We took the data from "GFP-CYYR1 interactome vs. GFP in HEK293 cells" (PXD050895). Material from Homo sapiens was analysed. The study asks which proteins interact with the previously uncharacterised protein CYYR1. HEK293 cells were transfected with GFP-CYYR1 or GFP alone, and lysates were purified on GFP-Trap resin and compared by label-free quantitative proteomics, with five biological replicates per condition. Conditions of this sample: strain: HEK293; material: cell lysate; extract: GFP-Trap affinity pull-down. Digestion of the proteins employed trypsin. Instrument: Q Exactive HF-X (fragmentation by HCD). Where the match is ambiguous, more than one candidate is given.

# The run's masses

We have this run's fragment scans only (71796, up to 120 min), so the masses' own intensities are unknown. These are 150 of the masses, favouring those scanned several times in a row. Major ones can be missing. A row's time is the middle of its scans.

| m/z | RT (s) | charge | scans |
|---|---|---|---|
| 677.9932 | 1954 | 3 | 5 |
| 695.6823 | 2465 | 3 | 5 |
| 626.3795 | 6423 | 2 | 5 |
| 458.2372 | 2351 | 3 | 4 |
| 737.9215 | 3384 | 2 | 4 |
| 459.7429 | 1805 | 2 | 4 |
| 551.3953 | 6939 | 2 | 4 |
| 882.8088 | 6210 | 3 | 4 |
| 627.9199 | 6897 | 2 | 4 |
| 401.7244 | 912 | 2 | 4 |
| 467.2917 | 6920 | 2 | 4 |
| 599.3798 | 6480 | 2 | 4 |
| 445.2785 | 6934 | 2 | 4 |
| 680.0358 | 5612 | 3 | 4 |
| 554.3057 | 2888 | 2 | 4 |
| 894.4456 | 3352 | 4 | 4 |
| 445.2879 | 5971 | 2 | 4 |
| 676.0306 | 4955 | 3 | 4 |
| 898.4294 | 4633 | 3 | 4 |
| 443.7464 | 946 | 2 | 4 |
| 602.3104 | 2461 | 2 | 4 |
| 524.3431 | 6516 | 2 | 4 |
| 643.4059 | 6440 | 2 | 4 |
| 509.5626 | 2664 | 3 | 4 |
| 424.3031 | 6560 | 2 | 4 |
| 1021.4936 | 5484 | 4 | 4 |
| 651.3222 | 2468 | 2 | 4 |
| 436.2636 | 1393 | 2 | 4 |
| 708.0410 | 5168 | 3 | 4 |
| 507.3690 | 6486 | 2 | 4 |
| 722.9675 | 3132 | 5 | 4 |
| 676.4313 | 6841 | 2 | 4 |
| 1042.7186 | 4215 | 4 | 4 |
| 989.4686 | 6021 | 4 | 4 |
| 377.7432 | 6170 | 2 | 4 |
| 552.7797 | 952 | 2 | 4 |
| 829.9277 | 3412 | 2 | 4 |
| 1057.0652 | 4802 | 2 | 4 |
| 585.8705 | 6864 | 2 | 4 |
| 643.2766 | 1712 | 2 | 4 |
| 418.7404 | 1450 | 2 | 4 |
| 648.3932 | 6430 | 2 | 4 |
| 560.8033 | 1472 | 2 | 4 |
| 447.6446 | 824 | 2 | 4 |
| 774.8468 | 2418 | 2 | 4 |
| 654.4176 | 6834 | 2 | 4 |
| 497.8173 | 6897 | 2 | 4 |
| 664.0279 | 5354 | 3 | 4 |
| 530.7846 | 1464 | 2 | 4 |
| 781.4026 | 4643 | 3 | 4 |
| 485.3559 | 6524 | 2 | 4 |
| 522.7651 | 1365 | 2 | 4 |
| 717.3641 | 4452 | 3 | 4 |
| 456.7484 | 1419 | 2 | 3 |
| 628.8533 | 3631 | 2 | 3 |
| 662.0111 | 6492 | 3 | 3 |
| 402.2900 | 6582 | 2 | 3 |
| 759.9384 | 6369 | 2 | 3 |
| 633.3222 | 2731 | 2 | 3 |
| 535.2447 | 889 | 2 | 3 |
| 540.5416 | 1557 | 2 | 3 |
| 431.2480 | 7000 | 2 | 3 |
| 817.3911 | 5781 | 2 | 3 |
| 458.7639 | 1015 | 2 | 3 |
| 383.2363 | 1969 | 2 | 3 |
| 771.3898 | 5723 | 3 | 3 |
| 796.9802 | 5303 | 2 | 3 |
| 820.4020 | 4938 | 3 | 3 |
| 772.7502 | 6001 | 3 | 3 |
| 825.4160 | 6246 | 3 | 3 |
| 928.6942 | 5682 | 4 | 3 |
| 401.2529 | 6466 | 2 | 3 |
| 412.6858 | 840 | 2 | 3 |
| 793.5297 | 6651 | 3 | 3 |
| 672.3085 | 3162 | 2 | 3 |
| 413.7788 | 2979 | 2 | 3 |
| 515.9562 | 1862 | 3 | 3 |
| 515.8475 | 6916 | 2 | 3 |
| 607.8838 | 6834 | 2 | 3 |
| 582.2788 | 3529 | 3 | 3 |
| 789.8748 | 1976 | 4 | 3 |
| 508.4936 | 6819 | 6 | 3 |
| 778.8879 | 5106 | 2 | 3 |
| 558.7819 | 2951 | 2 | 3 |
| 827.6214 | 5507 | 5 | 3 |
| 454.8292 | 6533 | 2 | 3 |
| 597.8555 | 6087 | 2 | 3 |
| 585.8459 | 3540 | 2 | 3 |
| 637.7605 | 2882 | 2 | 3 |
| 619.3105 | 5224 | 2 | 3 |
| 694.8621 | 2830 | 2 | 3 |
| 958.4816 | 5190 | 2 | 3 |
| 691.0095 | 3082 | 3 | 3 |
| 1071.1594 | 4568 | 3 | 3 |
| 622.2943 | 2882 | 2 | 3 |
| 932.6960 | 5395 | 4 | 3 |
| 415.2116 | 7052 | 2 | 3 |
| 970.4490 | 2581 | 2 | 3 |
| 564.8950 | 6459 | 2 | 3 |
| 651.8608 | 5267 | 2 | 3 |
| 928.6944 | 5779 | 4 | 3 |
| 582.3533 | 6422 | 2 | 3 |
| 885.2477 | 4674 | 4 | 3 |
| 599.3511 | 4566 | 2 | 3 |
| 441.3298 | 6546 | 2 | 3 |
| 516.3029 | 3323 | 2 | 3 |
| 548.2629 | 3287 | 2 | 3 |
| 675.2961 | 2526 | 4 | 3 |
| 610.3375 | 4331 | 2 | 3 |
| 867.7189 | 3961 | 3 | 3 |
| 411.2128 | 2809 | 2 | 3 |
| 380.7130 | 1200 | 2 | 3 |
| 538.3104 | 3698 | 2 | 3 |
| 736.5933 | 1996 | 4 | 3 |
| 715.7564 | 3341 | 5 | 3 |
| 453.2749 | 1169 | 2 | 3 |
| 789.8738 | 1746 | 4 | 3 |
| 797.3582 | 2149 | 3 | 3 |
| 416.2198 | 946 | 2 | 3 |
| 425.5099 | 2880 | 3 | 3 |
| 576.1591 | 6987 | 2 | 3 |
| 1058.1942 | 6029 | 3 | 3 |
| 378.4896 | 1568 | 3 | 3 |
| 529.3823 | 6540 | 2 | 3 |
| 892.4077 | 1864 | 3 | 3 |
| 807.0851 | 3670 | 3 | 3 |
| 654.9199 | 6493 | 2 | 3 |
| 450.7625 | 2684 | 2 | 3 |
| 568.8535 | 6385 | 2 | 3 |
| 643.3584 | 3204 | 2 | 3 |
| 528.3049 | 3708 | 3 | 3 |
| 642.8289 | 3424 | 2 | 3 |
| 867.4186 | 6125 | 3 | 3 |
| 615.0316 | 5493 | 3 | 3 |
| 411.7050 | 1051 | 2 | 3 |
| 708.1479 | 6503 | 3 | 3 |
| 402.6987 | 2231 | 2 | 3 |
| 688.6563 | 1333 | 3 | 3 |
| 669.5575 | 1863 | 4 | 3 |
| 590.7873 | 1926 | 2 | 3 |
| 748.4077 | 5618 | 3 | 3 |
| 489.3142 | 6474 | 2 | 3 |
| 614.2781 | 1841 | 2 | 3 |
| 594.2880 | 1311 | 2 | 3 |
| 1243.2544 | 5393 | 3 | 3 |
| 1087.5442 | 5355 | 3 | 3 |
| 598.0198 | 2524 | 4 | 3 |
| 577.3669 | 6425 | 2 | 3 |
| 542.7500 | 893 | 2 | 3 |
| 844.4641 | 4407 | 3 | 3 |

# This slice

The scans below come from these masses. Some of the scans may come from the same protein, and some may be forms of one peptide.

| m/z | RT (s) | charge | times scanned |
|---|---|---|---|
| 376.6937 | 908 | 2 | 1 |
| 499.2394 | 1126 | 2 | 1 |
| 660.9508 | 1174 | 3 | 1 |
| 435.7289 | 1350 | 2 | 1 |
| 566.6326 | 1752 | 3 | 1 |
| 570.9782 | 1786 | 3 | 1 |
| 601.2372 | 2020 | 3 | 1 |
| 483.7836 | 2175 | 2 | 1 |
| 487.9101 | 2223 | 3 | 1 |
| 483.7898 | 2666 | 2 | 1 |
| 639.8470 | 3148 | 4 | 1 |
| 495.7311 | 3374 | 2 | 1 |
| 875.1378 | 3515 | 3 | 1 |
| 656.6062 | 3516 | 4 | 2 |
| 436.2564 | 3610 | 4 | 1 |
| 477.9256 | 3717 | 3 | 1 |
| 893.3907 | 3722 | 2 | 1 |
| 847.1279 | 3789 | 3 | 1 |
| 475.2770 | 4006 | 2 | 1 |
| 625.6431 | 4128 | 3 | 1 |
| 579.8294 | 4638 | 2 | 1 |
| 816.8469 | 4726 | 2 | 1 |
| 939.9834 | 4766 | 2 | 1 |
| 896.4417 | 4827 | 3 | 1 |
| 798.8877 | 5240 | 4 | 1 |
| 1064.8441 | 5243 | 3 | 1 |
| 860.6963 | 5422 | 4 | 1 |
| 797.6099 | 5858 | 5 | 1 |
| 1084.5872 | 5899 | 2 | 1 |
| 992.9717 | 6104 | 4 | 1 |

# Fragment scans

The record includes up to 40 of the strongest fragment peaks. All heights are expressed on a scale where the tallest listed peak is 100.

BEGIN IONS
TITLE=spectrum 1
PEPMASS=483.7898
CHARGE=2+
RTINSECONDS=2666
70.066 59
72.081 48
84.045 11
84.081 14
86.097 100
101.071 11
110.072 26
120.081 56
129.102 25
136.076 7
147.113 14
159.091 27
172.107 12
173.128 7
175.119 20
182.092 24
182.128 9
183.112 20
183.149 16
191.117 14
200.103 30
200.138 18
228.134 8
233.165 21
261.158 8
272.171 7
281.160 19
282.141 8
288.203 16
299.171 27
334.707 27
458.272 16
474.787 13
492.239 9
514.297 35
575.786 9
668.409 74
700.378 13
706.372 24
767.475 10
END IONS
Fragment matches: 175.119 -> y1 +R, 272.171 -> y2 +P, 458.272 -> y4 +SV, 668.409 -> y6 +PI, 334.707 -> y6++, 767.475 -> y7 +V, 200.103 -> b2 +QA, 299.171 -> b3 +V, 182.092 -> b2-H2O, 281.160 -> b3-H2O, 282.141 -> b3-NH3, 101.071 -> a1, 172.107 -> a2, 474.787 -> precursor-H2O++, 70.066 -> imm(P), 72.081 -> imm(V), 84.045 -> imm(Q-NH3), 86.097 -> imm(L/I)
Top candidate: QAVPISVPR - confident

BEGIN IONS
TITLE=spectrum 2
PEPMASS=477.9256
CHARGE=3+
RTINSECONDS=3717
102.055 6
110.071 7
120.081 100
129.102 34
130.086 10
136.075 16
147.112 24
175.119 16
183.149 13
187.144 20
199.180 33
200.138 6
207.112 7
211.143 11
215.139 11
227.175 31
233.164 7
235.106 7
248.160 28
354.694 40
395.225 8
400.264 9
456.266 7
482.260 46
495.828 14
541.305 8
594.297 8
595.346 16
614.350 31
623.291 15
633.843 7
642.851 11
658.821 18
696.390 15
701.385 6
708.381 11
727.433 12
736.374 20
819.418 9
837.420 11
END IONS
Fragment matches: 147.112 -> y1 +K, 248.160 -> y2 +T, 395.225 -> y3 +F, 482.260 -> y4 +S, 595.346 -> y5 +I, 696.390 -> y6 +T, 642.851 -> y11++, 623.291 -> b5, 736.374 -> b6 +L, 837.420 -> b7 +T, 129.102 -> y1-H2O, 130.086 -> y1-NH3, 633.843 -> y11-H2O++, 819.418 -> b7-H2O, 708.381 -> a6, 187.144 -> internal LT-CO, 207.112 -> internal SF-CO, 215.139 -> internal LT, 235.106 -> internal SF, 120.081 -> imm(F)
Top candidate: FFRDGLTISFTK - confident

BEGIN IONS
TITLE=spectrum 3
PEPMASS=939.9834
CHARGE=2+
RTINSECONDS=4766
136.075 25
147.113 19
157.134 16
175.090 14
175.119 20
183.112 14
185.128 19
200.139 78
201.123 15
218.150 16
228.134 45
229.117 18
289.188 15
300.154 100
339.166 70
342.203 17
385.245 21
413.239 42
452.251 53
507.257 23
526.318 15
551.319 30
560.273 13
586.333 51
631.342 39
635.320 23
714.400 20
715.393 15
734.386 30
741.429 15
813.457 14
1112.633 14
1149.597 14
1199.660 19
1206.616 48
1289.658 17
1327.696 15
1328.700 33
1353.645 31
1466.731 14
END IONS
Fragment matches: 147.113 -> y1 +K, 218.150 -> y2 +A, 289.188 -> y3 +A, 507.257 -> y5 +SM, 635.320 -> y6 +Q, 734.386 -> y7 +V, 1149.597 -> y11, 1206.616 -> y12 +G, 1353.645 -> y13 +M(+15.99), 1466.731 -> y14 +L, 185.128 -> b2 +AL, 300.154 -> b3 +D, 413.239 -> b4 +L, 526.318 -> b5 +L, 200.139 -> y2-H2O, 201.123 -> y2-NH3, 1289.658 -> y13-CH4SO, 157.134 -> a2, 385.245 -> a4, 342.203 -> internal LDL
Top candidate: ALDLLM(+15.99)GSNTIVQSMAAK - confident

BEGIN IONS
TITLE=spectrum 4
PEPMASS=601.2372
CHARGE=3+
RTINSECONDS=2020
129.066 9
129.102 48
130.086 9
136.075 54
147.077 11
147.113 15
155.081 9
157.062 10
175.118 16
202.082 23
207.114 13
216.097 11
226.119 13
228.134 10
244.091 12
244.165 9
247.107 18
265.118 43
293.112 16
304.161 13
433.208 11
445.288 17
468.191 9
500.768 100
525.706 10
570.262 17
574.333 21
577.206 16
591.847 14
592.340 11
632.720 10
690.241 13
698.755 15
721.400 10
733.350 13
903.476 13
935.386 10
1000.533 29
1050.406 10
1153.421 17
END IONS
Fragment matches: 175.118 -> y1 +R, 304.161 -> y2 +E, 433.208 -> y3 +E, 570.262 -> y4 +H, 935.386 -> y7 +SDY, 468.191 -> y7++, 1050.406 -> y8 +D, 525.706 -> y8++, 1153.421 -> y9 +C, 577.206 -> y9++, 698.755 -> y11++ +NE, 293.112 -> b2 +EY, 632.720 -> y10-H2O++, 690.241 -> y11-NH3++, 265.118 -> a2, 136.075 -> imm(Y)
Top candidate: EYINECDSDYHEER - confident

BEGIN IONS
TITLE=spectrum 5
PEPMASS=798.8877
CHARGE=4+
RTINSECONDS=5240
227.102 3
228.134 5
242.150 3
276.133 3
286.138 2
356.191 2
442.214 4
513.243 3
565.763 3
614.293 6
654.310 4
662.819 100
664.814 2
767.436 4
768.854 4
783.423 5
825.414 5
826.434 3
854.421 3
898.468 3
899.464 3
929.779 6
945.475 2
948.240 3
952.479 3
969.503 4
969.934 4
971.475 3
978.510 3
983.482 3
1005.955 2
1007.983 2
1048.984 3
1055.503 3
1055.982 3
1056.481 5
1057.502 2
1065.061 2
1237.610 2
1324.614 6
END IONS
Fragment matches: 565.763 -> y9++, 614.293 -> y10++ +P, 1324.614 -> y11 +P, 662.819 -> y11++, 442.214 -> y11+++, 768.854 -> y13++ +PD, 969.934 -> y17++, 1055.982 -> y19++ +TA, 228.134 -> b2 +NL, 356.191 -> b3 +Q, 767.436 -> b7, 898.468 -> b8 +M, 969.503 -> b9 +A, 654.310 -> y11-NH3++, 952.479 -> b9-NH3, 227.102 -> internal EP, 242.150 -> internal LQ, 899.464 -> b8 isotope, 1056.481 -> y19++ isotope
Top candidate: NLQGLLQMAITAGSEEPDPPPEPMSEERR - probable

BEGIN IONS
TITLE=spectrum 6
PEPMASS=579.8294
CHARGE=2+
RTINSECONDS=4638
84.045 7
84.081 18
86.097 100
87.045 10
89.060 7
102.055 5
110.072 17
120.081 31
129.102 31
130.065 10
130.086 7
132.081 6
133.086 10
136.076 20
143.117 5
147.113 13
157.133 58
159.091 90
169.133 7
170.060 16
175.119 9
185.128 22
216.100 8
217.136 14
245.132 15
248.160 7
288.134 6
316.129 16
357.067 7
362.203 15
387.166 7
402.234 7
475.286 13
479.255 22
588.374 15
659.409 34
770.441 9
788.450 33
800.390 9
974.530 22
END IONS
Fragment matches: 147.113 -> y1 +K, 248.160 -> y2 +T, 362.203 -> y3 +N, 475.286 -> y4 +L, 588.374 -> y5 +L, 659.409 -> y6 +A, 788.450 -> y7 +E, 974.530 -> y8 +W, 185.128 -> b2 +AL, 129.102 -> y1-H2O, 130.086 -> y1-NH3, 770.441 -> y7-H2O, 479.255 -> y8-NH3++, 157.133 -> a2, 288.134 -> internal WE-CO, 316.129 -> internal WE, 387.166 -> internal WEA, 84.045 -> imm(E-H2O), 84.081 -> imm(K-NH3), 86.097 -> imm(L/I), 102.055 -> imm(E), 159.091 -> imm(W)
Top candidate: ALWEALLNTK - confident

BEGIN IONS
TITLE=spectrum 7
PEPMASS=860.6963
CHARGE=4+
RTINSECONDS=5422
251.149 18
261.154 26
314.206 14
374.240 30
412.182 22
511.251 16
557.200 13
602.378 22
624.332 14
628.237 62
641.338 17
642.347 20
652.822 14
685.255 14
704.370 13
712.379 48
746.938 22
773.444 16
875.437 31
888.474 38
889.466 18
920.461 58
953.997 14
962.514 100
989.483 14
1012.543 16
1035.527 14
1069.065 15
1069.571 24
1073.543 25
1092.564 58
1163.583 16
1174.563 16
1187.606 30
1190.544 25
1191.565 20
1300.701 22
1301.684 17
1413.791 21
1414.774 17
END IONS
Fragment matches: 602.378 -> y4, 1187.606 -> y9, 1300.701 -> y10 +L, 1413.791 -> y11 +L, 962.514 -> y16++, 1069.065 -> y18++ +NV, 251.149 -> b2 +HL, 641.338 -> b5 +LNY, 712.379 -> b6 +A, 875.437 -> b7 +Y, 989.483 -> b8 +N, 1190.544 -> b10 +SN, 642.347 -> y10-NH3++, 953.997 -> y16-NH3++, 412.182 -> internal PNAE, 511.251 -> internal PNAEV, 624.332 -> internal PNAEVL, 1069.571 -> y18++ isotope
Top candidate: HLLNYAYNSNINVPNAEVLLNNEIDWLKR - probable

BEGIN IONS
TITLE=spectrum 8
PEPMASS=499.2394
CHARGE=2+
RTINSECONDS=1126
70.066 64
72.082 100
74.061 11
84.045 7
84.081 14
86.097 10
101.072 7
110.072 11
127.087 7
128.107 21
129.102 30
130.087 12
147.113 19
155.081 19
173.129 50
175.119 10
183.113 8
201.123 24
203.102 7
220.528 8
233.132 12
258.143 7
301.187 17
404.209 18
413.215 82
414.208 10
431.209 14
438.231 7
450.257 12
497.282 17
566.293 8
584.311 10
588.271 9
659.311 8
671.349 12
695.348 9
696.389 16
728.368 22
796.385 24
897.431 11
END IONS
Fragment matches: 175.119 -> y1 +R, 497.282 -> y5, 584.311 -> y6 +S, 671.349 -> y7 +S, 728.368 -> y8 +G, 413.215 -> y9++ +P, 404.209 -> y9-H2O++, 70.066 -> imm(P)
Top candidate: GDPGSSPAGPR - confident
Likely interfering peptide: VTTEQYQK, 2+, precursor 498.75. Ions: 147.113 -> y1, 201.123 -> b2, 438.231 -> y3, 566.293 -> y4, 796.385 -> y6, 897.431 -> y7

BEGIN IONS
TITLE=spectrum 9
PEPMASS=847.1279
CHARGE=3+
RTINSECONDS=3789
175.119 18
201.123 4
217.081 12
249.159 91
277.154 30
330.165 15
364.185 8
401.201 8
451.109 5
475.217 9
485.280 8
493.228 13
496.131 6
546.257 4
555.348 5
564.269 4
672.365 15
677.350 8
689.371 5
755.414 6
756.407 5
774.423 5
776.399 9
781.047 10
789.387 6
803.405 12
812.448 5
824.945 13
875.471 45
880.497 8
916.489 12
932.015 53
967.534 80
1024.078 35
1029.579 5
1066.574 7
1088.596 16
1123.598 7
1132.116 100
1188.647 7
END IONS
Fragment matches: 175.119 -> y1 +R, 672.365 -> y6, 803.405 -> y7 +M, 916.489 -> y8 +I, 1029.579 -> y9 +I, 774.423 -> y13++, 824.945 -> y14++ +T, 875.471 -> y15++ +T, 932.015 -> y16++ +I, 967.534 -> y17++ +A, 1024.078 -> y18++ +L, 1088.596 -> y19++ +E, 1132.116 -> y20++ +S, 1188.647 -> y21++ +I, 277.154 -> b2 +YI, 364.185 -> b3 +S, 493.228 -> b4 +E, 677.350 -> b6 +LA, 812.448 -> b14++, 1123.598 -> y20-NH3++, 475.217 -> b4-H2O, 249.159 -> a2, 201.123 -> internal IS, 217.081 -> internal SE, 330.165 -> internal ISE, 401.201 -> internal SELA
Top candidate: YISELAITTRPHQIIMPSAIER - confident

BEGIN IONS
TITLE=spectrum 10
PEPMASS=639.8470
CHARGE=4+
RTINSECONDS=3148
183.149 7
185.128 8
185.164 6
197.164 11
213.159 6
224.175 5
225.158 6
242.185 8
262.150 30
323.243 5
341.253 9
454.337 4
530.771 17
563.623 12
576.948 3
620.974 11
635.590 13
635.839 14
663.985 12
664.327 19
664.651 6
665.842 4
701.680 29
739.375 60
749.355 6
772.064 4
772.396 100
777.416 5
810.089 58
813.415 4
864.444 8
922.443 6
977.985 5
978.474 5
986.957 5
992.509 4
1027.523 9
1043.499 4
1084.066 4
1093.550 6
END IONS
Fragment matches: no assignments
Top candidate: no confident match

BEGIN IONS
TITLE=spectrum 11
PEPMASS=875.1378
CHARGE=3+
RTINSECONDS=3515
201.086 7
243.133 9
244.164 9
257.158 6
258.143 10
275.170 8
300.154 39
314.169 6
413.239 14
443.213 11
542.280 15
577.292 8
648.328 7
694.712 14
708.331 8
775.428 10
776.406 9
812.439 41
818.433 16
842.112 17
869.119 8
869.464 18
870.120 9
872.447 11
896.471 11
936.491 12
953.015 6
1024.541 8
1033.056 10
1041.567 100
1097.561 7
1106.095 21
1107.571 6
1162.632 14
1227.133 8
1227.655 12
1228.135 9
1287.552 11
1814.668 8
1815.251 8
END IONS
Fragment matches: 275.170 -> y2 +QK, 577.292 -> y5 +SSQ, 648.328 -> y6 +A, 872.447 -> y16++, 936.491 -> y17++ +K, 1041.567 -> y19++ +PL, 1106.095 -> y20++ +E, 1162.632 -> y21++ +L, 1227.133 -> y22++ +E, 818.433 -> y22+++, 842.112 -> y23+++ +A, 300.154 -> b3 +VAE, 413.239 -> b4 +L, 542.280 -> b5 +E, 896.471 -> b16++, 953.015 -> b17++ +L, 257.158 -> y2-H2O, 258.143 -> y2-NH3, 1033.056 -> y19-NH3++, 1097.561 -> y20-NH3++, 869.119 -> precursor-H2O+++, 869.464 -> precursor-NH3+++, 201.086 -> internal AE, 243.133 -> internal EL, 314.169 -> internal AEL, 443.213 -> internal AELE
Top candidate: VAELEPLKEQLRGAQELAASSQQK - probable

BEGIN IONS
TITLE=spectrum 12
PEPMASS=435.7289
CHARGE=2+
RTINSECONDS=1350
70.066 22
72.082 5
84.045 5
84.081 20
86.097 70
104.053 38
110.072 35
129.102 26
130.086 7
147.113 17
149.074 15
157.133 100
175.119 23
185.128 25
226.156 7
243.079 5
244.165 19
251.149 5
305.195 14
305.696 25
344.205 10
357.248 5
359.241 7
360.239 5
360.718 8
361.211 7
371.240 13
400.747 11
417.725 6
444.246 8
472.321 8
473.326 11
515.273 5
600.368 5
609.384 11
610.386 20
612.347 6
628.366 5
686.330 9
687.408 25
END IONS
Fragment matches: 147.113 -> y1 +K, 686.330 -> y6, 185.128 -> b2 +AI, 129.102 -> y1-H2O, 130.086 -> y1-NH3, 157.133 -> a2, 84.081 -> imm(K-NH3), 86.097 -> imm(L/I), 110.072 -> imm(H)
Top candidate: AICLDHAK - likely

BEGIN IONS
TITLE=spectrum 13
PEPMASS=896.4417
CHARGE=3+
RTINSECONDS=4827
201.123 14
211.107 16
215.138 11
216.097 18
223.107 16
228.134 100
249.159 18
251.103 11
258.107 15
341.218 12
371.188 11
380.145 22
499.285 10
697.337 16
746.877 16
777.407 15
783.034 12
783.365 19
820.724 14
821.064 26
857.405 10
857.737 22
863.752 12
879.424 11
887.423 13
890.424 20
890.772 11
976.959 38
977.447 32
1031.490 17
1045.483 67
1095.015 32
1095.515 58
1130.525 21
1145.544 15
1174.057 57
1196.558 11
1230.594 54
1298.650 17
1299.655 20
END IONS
Fragment matches: 746.877 -> y13++, 976.959 -> y17++, 1045.483 -> y18++ +H, 1095.015 -> y19++ +V, 1130.525 -> y20++ +A, 1174.057 -> y21++ +S, 783.034 -> y21+++, 1230.594 -> y22++ +I, 228.134 -> b2 +VQ, 341.218 -> b3 +I, 499.285 -> b5 +SA, 211.107 -> b2-NH3, 890.424 -> precursor-H2O+++, 890.772 -> precursor-NH3+++, 201.123 -> internal IS, 783.365 -> y21+++ isotope, 1095.515 -> y19++ isotope
Top candidate: VQISAVHSEEDIDRCVEAFVEVGR - probable

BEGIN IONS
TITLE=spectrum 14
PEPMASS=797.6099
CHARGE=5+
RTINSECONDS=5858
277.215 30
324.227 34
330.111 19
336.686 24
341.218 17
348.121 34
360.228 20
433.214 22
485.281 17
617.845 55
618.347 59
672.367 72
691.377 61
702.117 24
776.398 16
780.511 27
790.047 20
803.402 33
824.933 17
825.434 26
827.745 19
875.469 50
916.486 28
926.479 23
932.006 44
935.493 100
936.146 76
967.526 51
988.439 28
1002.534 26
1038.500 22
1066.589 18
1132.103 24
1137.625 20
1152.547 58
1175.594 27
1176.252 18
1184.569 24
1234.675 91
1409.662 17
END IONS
Against scan 9, the neutral mass is about 1444.65 Da heavier. Recurring here: that scan's y6, y7, y8, y14++, y15++, y16++, y17++ and y20++.
Fragment matches: 672.367 -> y6, 336.686 -> y6++, 803.402 -> y7 +M, 916.486 -> y8 +I, 824.933 -> y14++, 875.469 -> y15++ +T, 932.006 -> y16++ +I, 967.526 -> y17++ +A, 1132.103 -> y20++ +SEL, 348.121 -> b3 +MDT, 330.111 -> b3-H2O, 825.434 -> y14++ isotope
Top candidate: MDTIDQDDELIRYISELAITTRPHQIIMPSAIER - possible
Likely interfering peptide: VLFPATGYLSIVWK, 2+, precursor 797.46. Ions: 360.228 -> b3, 1066.589 -> y9, 1137.625 -> y10, 1234.675 -> y11

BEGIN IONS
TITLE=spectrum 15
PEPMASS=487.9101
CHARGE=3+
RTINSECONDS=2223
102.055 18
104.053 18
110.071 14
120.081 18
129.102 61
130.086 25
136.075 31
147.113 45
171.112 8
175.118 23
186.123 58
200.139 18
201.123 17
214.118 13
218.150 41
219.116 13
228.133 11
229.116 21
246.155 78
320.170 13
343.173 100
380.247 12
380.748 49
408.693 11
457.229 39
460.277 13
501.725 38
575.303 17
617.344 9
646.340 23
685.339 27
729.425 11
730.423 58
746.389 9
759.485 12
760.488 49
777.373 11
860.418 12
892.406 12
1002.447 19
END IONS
Fragment matches: 147.113 -> y1 +K, 218.150 -> y2 +A, 460.277 -> y4 +LE, 575.303 -> y5 +D, 646.340 -> y6 +A, 777.373 -> y7 +M, 892.406 -> y8 +D, 320.170 -> b2 +YR, 457.229 -> b3 +H, 229.116 -> b3++, 685.339 -> b5 +LD, 343.173 -> b5++, 408.693 -> b6++ +M, 1002.447 -> b8 +AD, 501.725 -> b8++, 129.102 -> y1-H2O, 130.086 -> y1-NH3, 200.139 -> y2-H2O, 201.123 -> y2-NH3, 102.055 -> imm(E), 104.053 -> imm(M), 110.071 -> imm(H), 136.075 -> imm(Y)
Top candidate: YRHLDMADLEAK - confident

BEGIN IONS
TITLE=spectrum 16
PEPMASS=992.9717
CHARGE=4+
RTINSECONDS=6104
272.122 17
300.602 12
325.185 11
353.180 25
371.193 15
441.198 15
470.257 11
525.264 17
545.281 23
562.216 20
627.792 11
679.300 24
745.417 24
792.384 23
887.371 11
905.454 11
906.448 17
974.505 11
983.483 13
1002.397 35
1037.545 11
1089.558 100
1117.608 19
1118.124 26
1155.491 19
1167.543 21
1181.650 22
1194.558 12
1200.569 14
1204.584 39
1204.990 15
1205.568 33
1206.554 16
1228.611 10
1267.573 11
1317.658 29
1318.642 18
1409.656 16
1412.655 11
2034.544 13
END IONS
Fragment matches: 679.300 -> y6, 792.384 -> y7 +L, 1089.558 -> y10 +PSL, 545.281 -> y10++, 1204.584 -> y11 +D, 1317.658 -> y12 +L, 562.216 -> b5, 887.371 -> b8 +PDL, 1002.397 -> b9 +D, 470.257 -> internal LQLD
Top candidate: LM(+15.99)GDEPDLDPDINKDFFESNVLQLDPSLLTENGMK isolated at M+3 - unlikely; or LM(+15.99)GDEPDLDPDIN(+0.98)KDFFESNVLQLDPSLLTENGMK isolated at M+2 - unlikely; or LM(+15.99)GDEPDLDPDINKDFFESN(+0.98)VLQLDPSLLTENGMK isolated at M+2 - unlikely
Either deamidation, or the instrument picked a heavier isotope.

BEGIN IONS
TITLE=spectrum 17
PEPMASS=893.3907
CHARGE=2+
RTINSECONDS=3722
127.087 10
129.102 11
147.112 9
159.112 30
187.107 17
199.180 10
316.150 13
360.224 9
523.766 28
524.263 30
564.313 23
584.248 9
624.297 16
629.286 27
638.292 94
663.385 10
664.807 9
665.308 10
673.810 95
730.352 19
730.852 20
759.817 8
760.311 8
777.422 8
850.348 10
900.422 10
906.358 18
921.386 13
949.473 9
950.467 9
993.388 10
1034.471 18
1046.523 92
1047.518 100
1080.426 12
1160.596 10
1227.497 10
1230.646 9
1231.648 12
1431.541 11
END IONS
Fragment matches: 906.358 -> y8, 993.388 -> y9 +S, 1080.426 -> y10 +S, 1227.497 -> y11 +F, 1431.541 -> y13 +TC, 199.180 -> a2
Top candidate: LLQTCFSSPADDSMDR - probable

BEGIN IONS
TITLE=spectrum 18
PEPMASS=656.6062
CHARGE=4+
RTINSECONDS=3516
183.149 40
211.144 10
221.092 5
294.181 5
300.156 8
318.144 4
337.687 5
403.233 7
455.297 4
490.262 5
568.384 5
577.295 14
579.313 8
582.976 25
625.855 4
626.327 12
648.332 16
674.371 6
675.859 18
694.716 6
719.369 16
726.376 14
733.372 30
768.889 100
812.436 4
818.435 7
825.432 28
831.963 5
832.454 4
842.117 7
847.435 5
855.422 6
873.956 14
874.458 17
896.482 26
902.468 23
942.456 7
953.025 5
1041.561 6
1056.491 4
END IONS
Same neutral mass as scan 11, at another charge and at about the same time. Recurring here: scan 11's b3, b16++, b17++, y5, y6, y19++, y22+++ and y23+++.
Fragment matches: 403.233 -> y3 +QQK, 490.262 -> y4 +S, 577.295 -> y5 +S, 648.332 -> y6 +A, 719.369 -> y7 +A, 832.454 -> y8 +L, 1041.561 -> y19++, 694.716 -> y19+++, 818.435 -> y22+++ +ELE, 842.117 -> y23+++ +A, 300.156 -> b3 +VAE, 625.855 -> b11++, 831.963 -> b15++, 896.482 -> b16++ +E, 953.025 -> b17++ +L
Top candidate: VAELEPLKEQLRGAQELAASSQQK - confident
Likely interfering peptide: AKGVVIGTGENSEFGEVFK, 3+, precursor 656.67. Ions: 294.181 -> y2, 455.297 -> b5, 568.384 -> b6, 579.313 -> y5, 855.422 -> y7, 942.456 -> y8

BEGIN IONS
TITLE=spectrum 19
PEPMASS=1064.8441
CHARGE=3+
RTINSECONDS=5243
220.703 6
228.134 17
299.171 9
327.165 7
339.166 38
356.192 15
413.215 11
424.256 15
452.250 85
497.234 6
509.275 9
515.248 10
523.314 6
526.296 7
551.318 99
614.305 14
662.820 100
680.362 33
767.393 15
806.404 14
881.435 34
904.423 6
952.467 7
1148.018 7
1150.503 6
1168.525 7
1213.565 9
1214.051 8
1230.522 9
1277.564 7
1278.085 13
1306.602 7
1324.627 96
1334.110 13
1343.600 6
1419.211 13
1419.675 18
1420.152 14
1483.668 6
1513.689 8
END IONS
The same neutral mass as scan 5, in a different charge state and at about the same time. Recurring here: scan 5's b2, b3, y10++, y11 and y11++.
Fragment matches: 904.423 -> y7, 614.305 -> y10++ +PPE, 1324.627 -> y11 +P, 662.820 -> y11++, 1148.018 -> y21++, 1213.565 -> y22++ +M, 1277.564 -> y23++ +Q, 1334.110 -> y24++ +L, 228.134 -> b2 +NL, 356.192 -> b3 +Q, 413.215 -> b4 +G, 526.296 -> b5 +L, 1306.602 -> y11-H2O, 339.166 -> b3-NH3, 509.275 -> b5-NH3, 299.171 -> internal LQG
Top candidate: NLQGLLQMAITAGSEEPDPPPEPMSEERR - probable

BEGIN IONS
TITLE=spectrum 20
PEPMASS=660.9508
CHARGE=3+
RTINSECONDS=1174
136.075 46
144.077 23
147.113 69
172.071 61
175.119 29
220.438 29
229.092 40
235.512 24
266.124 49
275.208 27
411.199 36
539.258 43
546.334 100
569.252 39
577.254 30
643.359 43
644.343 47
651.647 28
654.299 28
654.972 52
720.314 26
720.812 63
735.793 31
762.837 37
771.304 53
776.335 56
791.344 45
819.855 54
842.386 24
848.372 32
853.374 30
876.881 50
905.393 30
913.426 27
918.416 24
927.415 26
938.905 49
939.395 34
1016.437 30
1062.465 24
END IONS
Fragment matches: 175.119 -> y1 +R, 842.386 -> y11, 913.426 -> y12 +A, 1016.437 -> y13 +C, 577.254 -> y14++ +H, 762.837 -> y19++, 791.344 -> y20++ +G, 819.855 -> y21++ +G, 848.372 -> y22++ +G, 876.881 -> y23++ +G, 905.393 -> y24++ +G, 172.071 -> b2 +NG, 229.092 -> b3 +G, 654.299 -> y9-NH3, 144.077 -> a2
Top candidate: NGGGGGGGGSGLHCAGNGGGGGGGPR - probable

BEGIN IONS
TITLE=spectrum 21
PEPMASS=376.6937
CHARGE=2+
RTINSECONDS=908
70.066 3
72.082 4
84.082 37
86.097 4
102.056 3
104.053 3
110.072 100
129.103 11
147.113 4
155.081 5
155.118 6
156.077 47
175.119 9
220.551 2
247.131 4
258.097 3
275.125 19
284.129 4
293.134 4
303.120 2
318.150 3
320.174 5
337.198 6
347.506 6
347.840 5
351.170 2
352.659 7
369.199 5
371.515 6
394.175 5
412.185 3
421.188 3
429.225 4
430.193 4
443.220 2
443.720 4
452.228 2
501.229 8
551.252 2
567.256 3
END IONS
Fragment matches: no assignments
Top candidate: unidentified

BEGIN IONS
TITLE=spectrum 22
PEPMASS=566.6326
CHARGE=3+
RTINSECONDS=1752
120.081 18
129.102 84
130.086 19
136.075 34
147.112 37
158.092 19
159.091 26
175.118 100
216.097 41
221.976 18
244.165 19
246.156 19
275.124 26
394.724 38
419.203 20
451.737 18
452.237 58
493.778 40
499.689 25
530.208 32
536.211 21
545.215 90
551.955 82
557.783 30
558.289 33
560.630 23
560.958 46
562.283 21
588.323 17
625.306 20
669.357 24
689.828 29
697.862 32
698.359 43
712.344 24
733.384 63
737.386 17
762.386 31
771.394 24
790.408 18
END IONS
Fragment matches: 175.118 -> y1 +R, 588.323 -> y4 +WVQ, 493.778 -> y7++ +REL, 216.097 -> b2 +TN, 698.359 -> b12++, 762.386 -> b13++ +Q, 158.092 -> y1-NH3, 669.357 -> y10-NH3++, 697.862 -> y11-NH3++, 733.384 -> y12-NH3++, 790.408 -> y13-NH3++, 560.630 -> precursor-H2O+++, 560.958 -> precursor-NH3+++, 159.091 -> imm(W)
Top candidate: TNAGPRDRELWVQR - probable

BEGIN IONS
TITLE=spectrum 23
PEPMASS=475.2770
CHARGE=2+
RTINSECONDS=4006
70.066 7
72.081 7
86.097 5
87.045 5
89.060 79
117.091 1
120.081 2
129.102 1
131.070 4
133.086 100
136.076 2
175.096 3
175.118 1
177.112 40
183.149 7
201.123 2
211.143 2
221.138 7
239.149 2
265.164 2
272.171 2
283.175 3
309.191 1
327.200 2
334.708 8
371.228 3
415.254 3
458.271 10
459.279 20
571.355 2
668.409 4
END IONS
Against scan 1, the neutral mass is about 17.03 Da lighter. The peaks in common include scan 1's y1, y2, y4, y6 and y6++.
Fragment matches: 175.118 -> y1 +R, 272.171 -> y2 +P, 458.271 -> y4 +SV, 571.355 -> y5 +I, 668.409 -> y6 +P, 334.708 -> y6++, 70.066 -> imm(P), 72.081 -> imm(V), 86.097 -> imm(L/I)
Top candidate: (-17.03)-QAVPISVPR - probable

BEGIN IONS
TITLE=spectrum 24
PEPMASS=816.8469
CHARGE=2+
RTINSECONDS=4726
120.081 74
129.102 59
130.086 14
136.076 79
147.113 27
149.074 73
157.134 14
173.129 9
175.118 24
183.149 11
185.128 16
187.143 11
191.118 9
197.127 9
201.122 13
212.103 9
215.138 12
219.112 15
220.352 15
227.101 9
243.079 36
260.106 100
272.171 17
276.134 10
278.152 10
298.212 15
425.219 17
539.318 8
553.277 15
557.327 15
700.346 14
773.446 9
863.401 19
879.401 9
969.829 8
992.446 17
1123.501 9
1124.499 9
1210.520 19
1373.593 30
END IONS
Fragment matches: 147.113 -> y1 +K, 278.152 -> y2 +M, 425.219 -> y3 +F, 553.277 -> y4 +Q, 700.346 -> y5 +F, 863.401 -> y6 +Y, 992.446 -> y7 +E, 1123.501 -> y8 +M, 1210.520 -> y9 +S, 1373.593 -> y10 +Y, 260.106 -> b2 +MQ, 129.102 -> y1-H2O, 130.086 -> y1-NH3, 243.079 -> b2-NH3, 276.134 -> internal FQ, 120.081 -> imm(F), 136.076 -> imm(Y), 1124.499 -> y8 isotope
Top candidate: MQYSMEYFQFMK - confident

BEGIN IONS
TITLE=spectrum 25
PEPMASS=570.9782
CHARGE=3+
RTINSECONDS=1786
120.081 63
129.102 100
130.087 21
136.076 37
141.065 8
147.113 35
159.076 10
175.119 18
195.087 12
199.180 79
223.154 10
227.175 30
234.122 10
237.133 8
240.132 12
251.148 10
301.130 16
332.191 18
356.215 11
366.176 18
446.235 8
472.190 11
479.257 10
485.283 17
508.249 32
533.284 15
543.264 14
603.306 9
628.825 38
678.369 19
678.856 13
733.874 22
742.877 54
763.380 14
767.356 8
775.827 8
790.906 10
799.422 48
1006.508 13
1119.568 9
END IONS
Fragment matches: 147.113 -> y1 +K, 332.191 -> y3 +GQ, 763.380 -> y7, 446.235 -> y8++ +K, 1006.508 -> y9 +D, 1119.568 -> y10 +I, 628.825 -> y11++ +H, 678.369 -> y12++ +V, 742.877 -> y13++ +E, 799.422 -> y14++ +L, 533.284 -> y14+++, 227.175 -> b2 +IL, 356.215 -> b3 +E, 129.102 -> y1-H2O, 130.087 -> y1-NH3, 733.874 -> y13-H2O++, 790.906 -> y14-NH3++, 199.180 -> a2, 223.154 -> internal HI-CO, 237.133 -> internal VH, 251.148 -> internal HI, 366.176 -> internal EVH, 479.257 -> internal LEVH
Top candidate: ILEVHIDKGMKDGQK - confident

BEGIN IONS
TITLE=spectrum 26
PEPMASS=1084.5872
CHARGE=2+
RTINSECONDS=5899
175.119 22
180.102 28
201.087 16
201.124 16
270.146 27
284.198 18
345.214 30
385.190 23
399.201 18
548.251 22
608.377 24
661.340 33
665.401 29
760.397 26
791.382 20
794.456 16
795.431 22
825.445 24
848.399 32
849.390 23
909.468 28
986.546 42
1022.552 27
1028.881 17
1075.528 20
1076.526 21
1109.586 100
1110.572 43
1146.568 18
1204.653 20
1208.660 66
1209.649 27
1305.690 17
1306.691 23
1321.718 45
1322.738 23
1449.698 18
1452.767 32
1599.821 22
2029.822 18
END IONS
Fragment matches: 608.377 -> y6, 665.401 -> y7 +G, 794.456 -> y8 +E, 909.468 -> y9 +D, 1022.552 -> y10 +L, 1109.586 -> y11 +S, 1208.660 -> y12 +V, 1321.718 -> y13 +L, 1452.767 -> y14 +M, 1599.821 -> y15 +F, 201.124 -> b2 +LS, 270.146 -> internal PAT, 548.251 -> internal PATFM, 661.340 -> internal PATFML
Top candidate: LSVPATFMLVSLDEGPGPPIK - confident

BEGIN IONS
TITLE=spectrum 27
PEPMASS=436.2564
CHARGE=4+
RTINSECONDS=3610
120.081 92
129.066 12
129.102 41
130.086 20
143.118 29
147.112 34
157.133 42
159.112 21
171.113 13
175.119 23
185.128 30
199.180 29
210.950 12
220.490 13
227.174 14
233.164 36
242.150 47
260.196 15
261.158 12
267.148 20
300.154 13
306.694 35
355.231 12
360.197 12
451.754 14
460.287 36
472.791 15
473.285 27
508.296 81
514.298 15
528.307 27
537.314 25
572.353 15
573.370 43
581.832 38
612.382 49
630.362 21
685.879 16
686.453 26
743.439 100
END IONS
Fragment matches: 147.112 -> y1 +K, 260.196 -> y2 +L, 472.791 -> y8++, 537.314 -> y9++ +E, 630.362 -> y11++ +SV, 129.066 -> b2 +AG, 242.150 -> b3 +L, 355.231 -> b4 +L, 129.102 -> y1-H2O, 130.086 -> y1-NH3, 528.307 -> y9-H2O++, 685.879 -> y12-NH3++, 300.154 -> internal VEA
Top candidate: AGLLQSVEAEKDKILK - confident

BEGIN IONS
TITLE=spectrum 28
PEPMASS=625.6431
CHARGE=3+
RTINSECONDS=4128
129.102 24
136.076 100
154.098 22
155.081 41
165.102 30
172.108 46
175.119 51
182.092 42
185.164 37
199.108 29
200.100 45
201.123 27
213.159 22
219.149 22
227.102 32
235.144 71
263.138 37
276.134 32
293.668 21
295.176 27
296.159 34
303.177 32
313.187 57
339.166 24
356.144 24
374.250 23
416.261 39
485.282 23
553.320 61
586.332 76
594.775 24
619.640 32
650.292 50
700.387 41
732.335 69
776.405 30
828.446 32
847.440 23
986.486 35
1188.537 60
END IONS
Fragment matches: no assignments
Top candidate: no reliable match

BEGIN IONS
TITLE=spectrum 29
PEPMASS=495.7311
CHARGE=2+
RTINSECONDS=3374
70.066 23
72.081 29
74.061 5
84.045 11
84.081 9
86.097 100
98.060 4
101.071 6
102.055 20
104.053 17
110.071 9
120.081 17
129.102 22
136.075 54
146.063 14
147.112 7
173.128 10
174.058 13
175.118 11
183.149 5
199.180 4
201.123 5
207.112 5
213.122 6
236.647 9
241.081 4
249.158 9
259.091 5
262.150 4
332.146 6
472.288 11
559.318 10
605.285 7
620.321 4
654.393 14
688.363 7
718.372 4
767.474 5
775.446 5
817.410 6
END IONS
Fragment matches: 175.118 -> y1 +R, 262.150 -> y2 +S, 472.288 -> y4 +PL, 236.647 -> y4++, 559.318 -> y5 +S, 688.363 -> y6 +E, 817.410 -> y7 +E, 174.058 -> b1 +(+42.01)-M, 146.063 -> a1, 173.128 -> internal LS-CO, 201.123 -> internal LS, 241.081 -> internal EE-H2O, 259.091 -> internal EE, 70.066 -> imm(P), 84.045 -> imm(E-H2O), 86.097 -> imm(L/I), 102.055 -> imm(E), 104.053 -> imm(M)
Top candidate: (+42.01)-MEESPLSR - confident

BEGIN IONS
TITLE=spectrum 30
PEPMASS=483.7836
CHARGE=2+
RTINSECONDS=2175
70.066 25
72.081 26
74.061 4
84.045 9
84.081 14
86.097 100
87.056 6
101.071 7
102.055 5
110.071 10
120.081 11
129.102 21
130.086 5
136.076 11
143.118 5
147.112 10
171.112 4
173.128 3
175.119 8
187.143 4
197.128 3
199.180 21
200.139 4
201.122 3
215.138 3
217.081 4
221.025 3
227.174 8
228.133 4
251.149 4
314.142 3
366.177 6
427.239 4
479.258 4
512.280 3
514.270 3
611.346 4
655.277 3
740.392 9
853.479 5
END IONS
Relative to scan 25, the neutral mass is about 744.36 Da lighter. Recurring here: that scan's b2 and y1. Moved by the same mass, divided by the ion's charge: scan 25's y14++ to 427.239 (y7++ here).
Fragment matches: 147.112 -> y1 +K, 512.280 -> y4 +HID, 611.346 -> y5 +V, 740.392 -> y6 +E, 853.479 -> y7 +L, 427.239 -> y7++, 227.174 -> b2 +IL, 129.102 -> y1-H2O, 130.086 -> y1-NH3, 199.180 -> a2, 251.149 -> internal HI, 366.177 -> internal EVH, 479.258 -> internal LEVH, 72.081 -> imm(V), 84.045 -> imm(E-H2O), 84.081 -> imm(K-NH3), 86.097 -> imm(L/I), 102.055 -> imm(E), 110.071 -> imm(H)
Top candidate: ILEVHIDK - confident

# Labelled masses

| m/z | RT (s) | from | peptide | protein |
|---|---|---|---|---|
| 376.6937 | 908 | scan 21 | unassigned | - |
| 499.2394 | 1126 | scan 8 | GDPGSSPAGPR | CALCOCO1 |
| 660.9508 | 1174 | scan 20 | NGGGGGGGGSGLHCAGNGGGGGGGPR | SNX27 |
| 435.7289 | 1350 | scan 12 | AICLDHAK (uncertain) | USP9X, if the peptide is right |
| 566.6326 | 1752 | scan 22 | TNAGPRDRELWVQR | UFC1 |
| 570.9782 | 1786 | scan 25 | ILEVHIDKGMKDGQK | DNAJA1 |
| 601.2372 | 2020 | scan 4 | EYINECDSDYHEER | USP9X |
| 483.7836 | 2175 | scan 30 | ILEVHIDK | DNAJA1 |
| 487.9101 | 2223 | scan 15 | YRHLDMADLEAK | GCAT |
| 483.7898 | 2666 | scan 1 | QAVPISVPR | SNX27 |
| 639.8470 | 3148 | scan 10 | unassigned | - |
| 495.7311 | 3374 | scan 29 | (+42.01)-MEESPLSR | CALCOCO1 |
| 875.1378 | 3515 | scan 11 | VAELEPLKEQLRGAQELAASSQQK | CALCOCO1 |
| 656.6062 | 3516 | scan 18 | VAELEPLKEQLRGAQELAASSQQK | CALCOCO1 |
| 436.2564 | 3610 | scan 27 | AGLLQSVEAEKDKILK | CALCOCO1 |
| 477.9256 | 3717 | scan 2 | FFRDGLTISFTK | USP9X (or a close relative) |
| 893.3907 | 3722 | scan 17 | LLQTCFSSPADDSMDR | HSPBP1 |
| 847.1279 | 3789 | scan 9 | YISELAITTRPHQIIMPSAIER | USP9X |
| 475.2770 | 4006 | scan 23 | (-17.03)-QAVPISVPR | SNX27 |
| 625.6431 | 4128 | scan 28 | unassigned | - |
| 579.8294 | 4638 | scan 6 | ALWEALLNTK | SCFD2 |
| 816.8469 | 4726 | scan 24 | MQYSMEYFQFMK | USP9X |
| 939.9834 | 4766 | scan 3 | ALDLLM(+15.99)GSNTIVQSMAAK | GCAT |
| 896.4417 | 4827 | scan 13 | VQISAVHSEEDIDRCVEAFVEVGR | GCAT |
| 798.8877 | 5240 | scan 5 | NLQGLLQMAITAGSEEPDPPPEPMSEERR | HSPBP1 |
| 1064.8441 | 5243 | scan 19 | NLQGLLQMAITAGSEEPDPPPEPMSEERR | HSPBP1 |
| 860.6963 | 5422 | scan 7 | HLLNYAYNSNINVPNAEVLLNNEIDWLKR | USP9X |
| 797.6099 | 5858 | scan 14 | MDTIDQDDELIRYISELAITTRPHQIIMPSAIER (uncertain) | USP9X, if the peptide is right |
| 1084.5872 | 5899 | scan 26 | LSVPATFMLVSLDEGPGPPIK | USP9X |
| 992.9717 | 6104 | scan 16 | LM(+15.99)GDEPDLDPDINKDFFESNVLQLDPSLLTENGMK isolated at M+3 (only a guess) | USP9X (or a close relative), if the peptide is right |

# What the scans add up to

- Scans 1, 20 and 23: 2 peptides of Sorting nexin-27 (SNX27, Q96L92). These scans cover residues 17-42 and 161-169 of its 541 residues.
- Scans 2, 4, 7, 9, 24 and 26: 6 peptides of Ubiquitin carboxyl-terminal hydrolase 9X (USP9X, Q93008). These scans cover residues 119-130, 859-872, 1381-1409, 1968-1989, 2003-2014 and 2199-2219 of its 2554 residues. 1 of the peptides could also come from a close relative. Scans 12, 14 and 16 may belong here too.
- Scans 3, 13 and 15: 3 peptides of 2-amino-3-ketobutyrate coenzyme A ligase, mitochondrial (GCAT, O75600). These scans cover residues 176-187, 309-326 and 390-413 of its 419 residues.
- Scans 5, 17 and 19: 2 peptides of Hsp70-binding protein 1 (HSPBP1, Q9NZL4). These scans cover residues 44-72 and 344-359 of its 359 residues.
- Scans 8, 11, 18, 27 and 29: 4 peptides of Calcium-binding and coiled-coil domain-containing protein 1 (CALCOCO1, Q9P1Z2). These scans cover residues 1-8, 335-358, 413-428 and 558-568 of its 691 residues.
- Scans 25 and 30: 2 peptides of DnaJ homolog subfamily A member 1 (DNAJA1, P31689). These scans cover residues 207-221 of its 397 residues.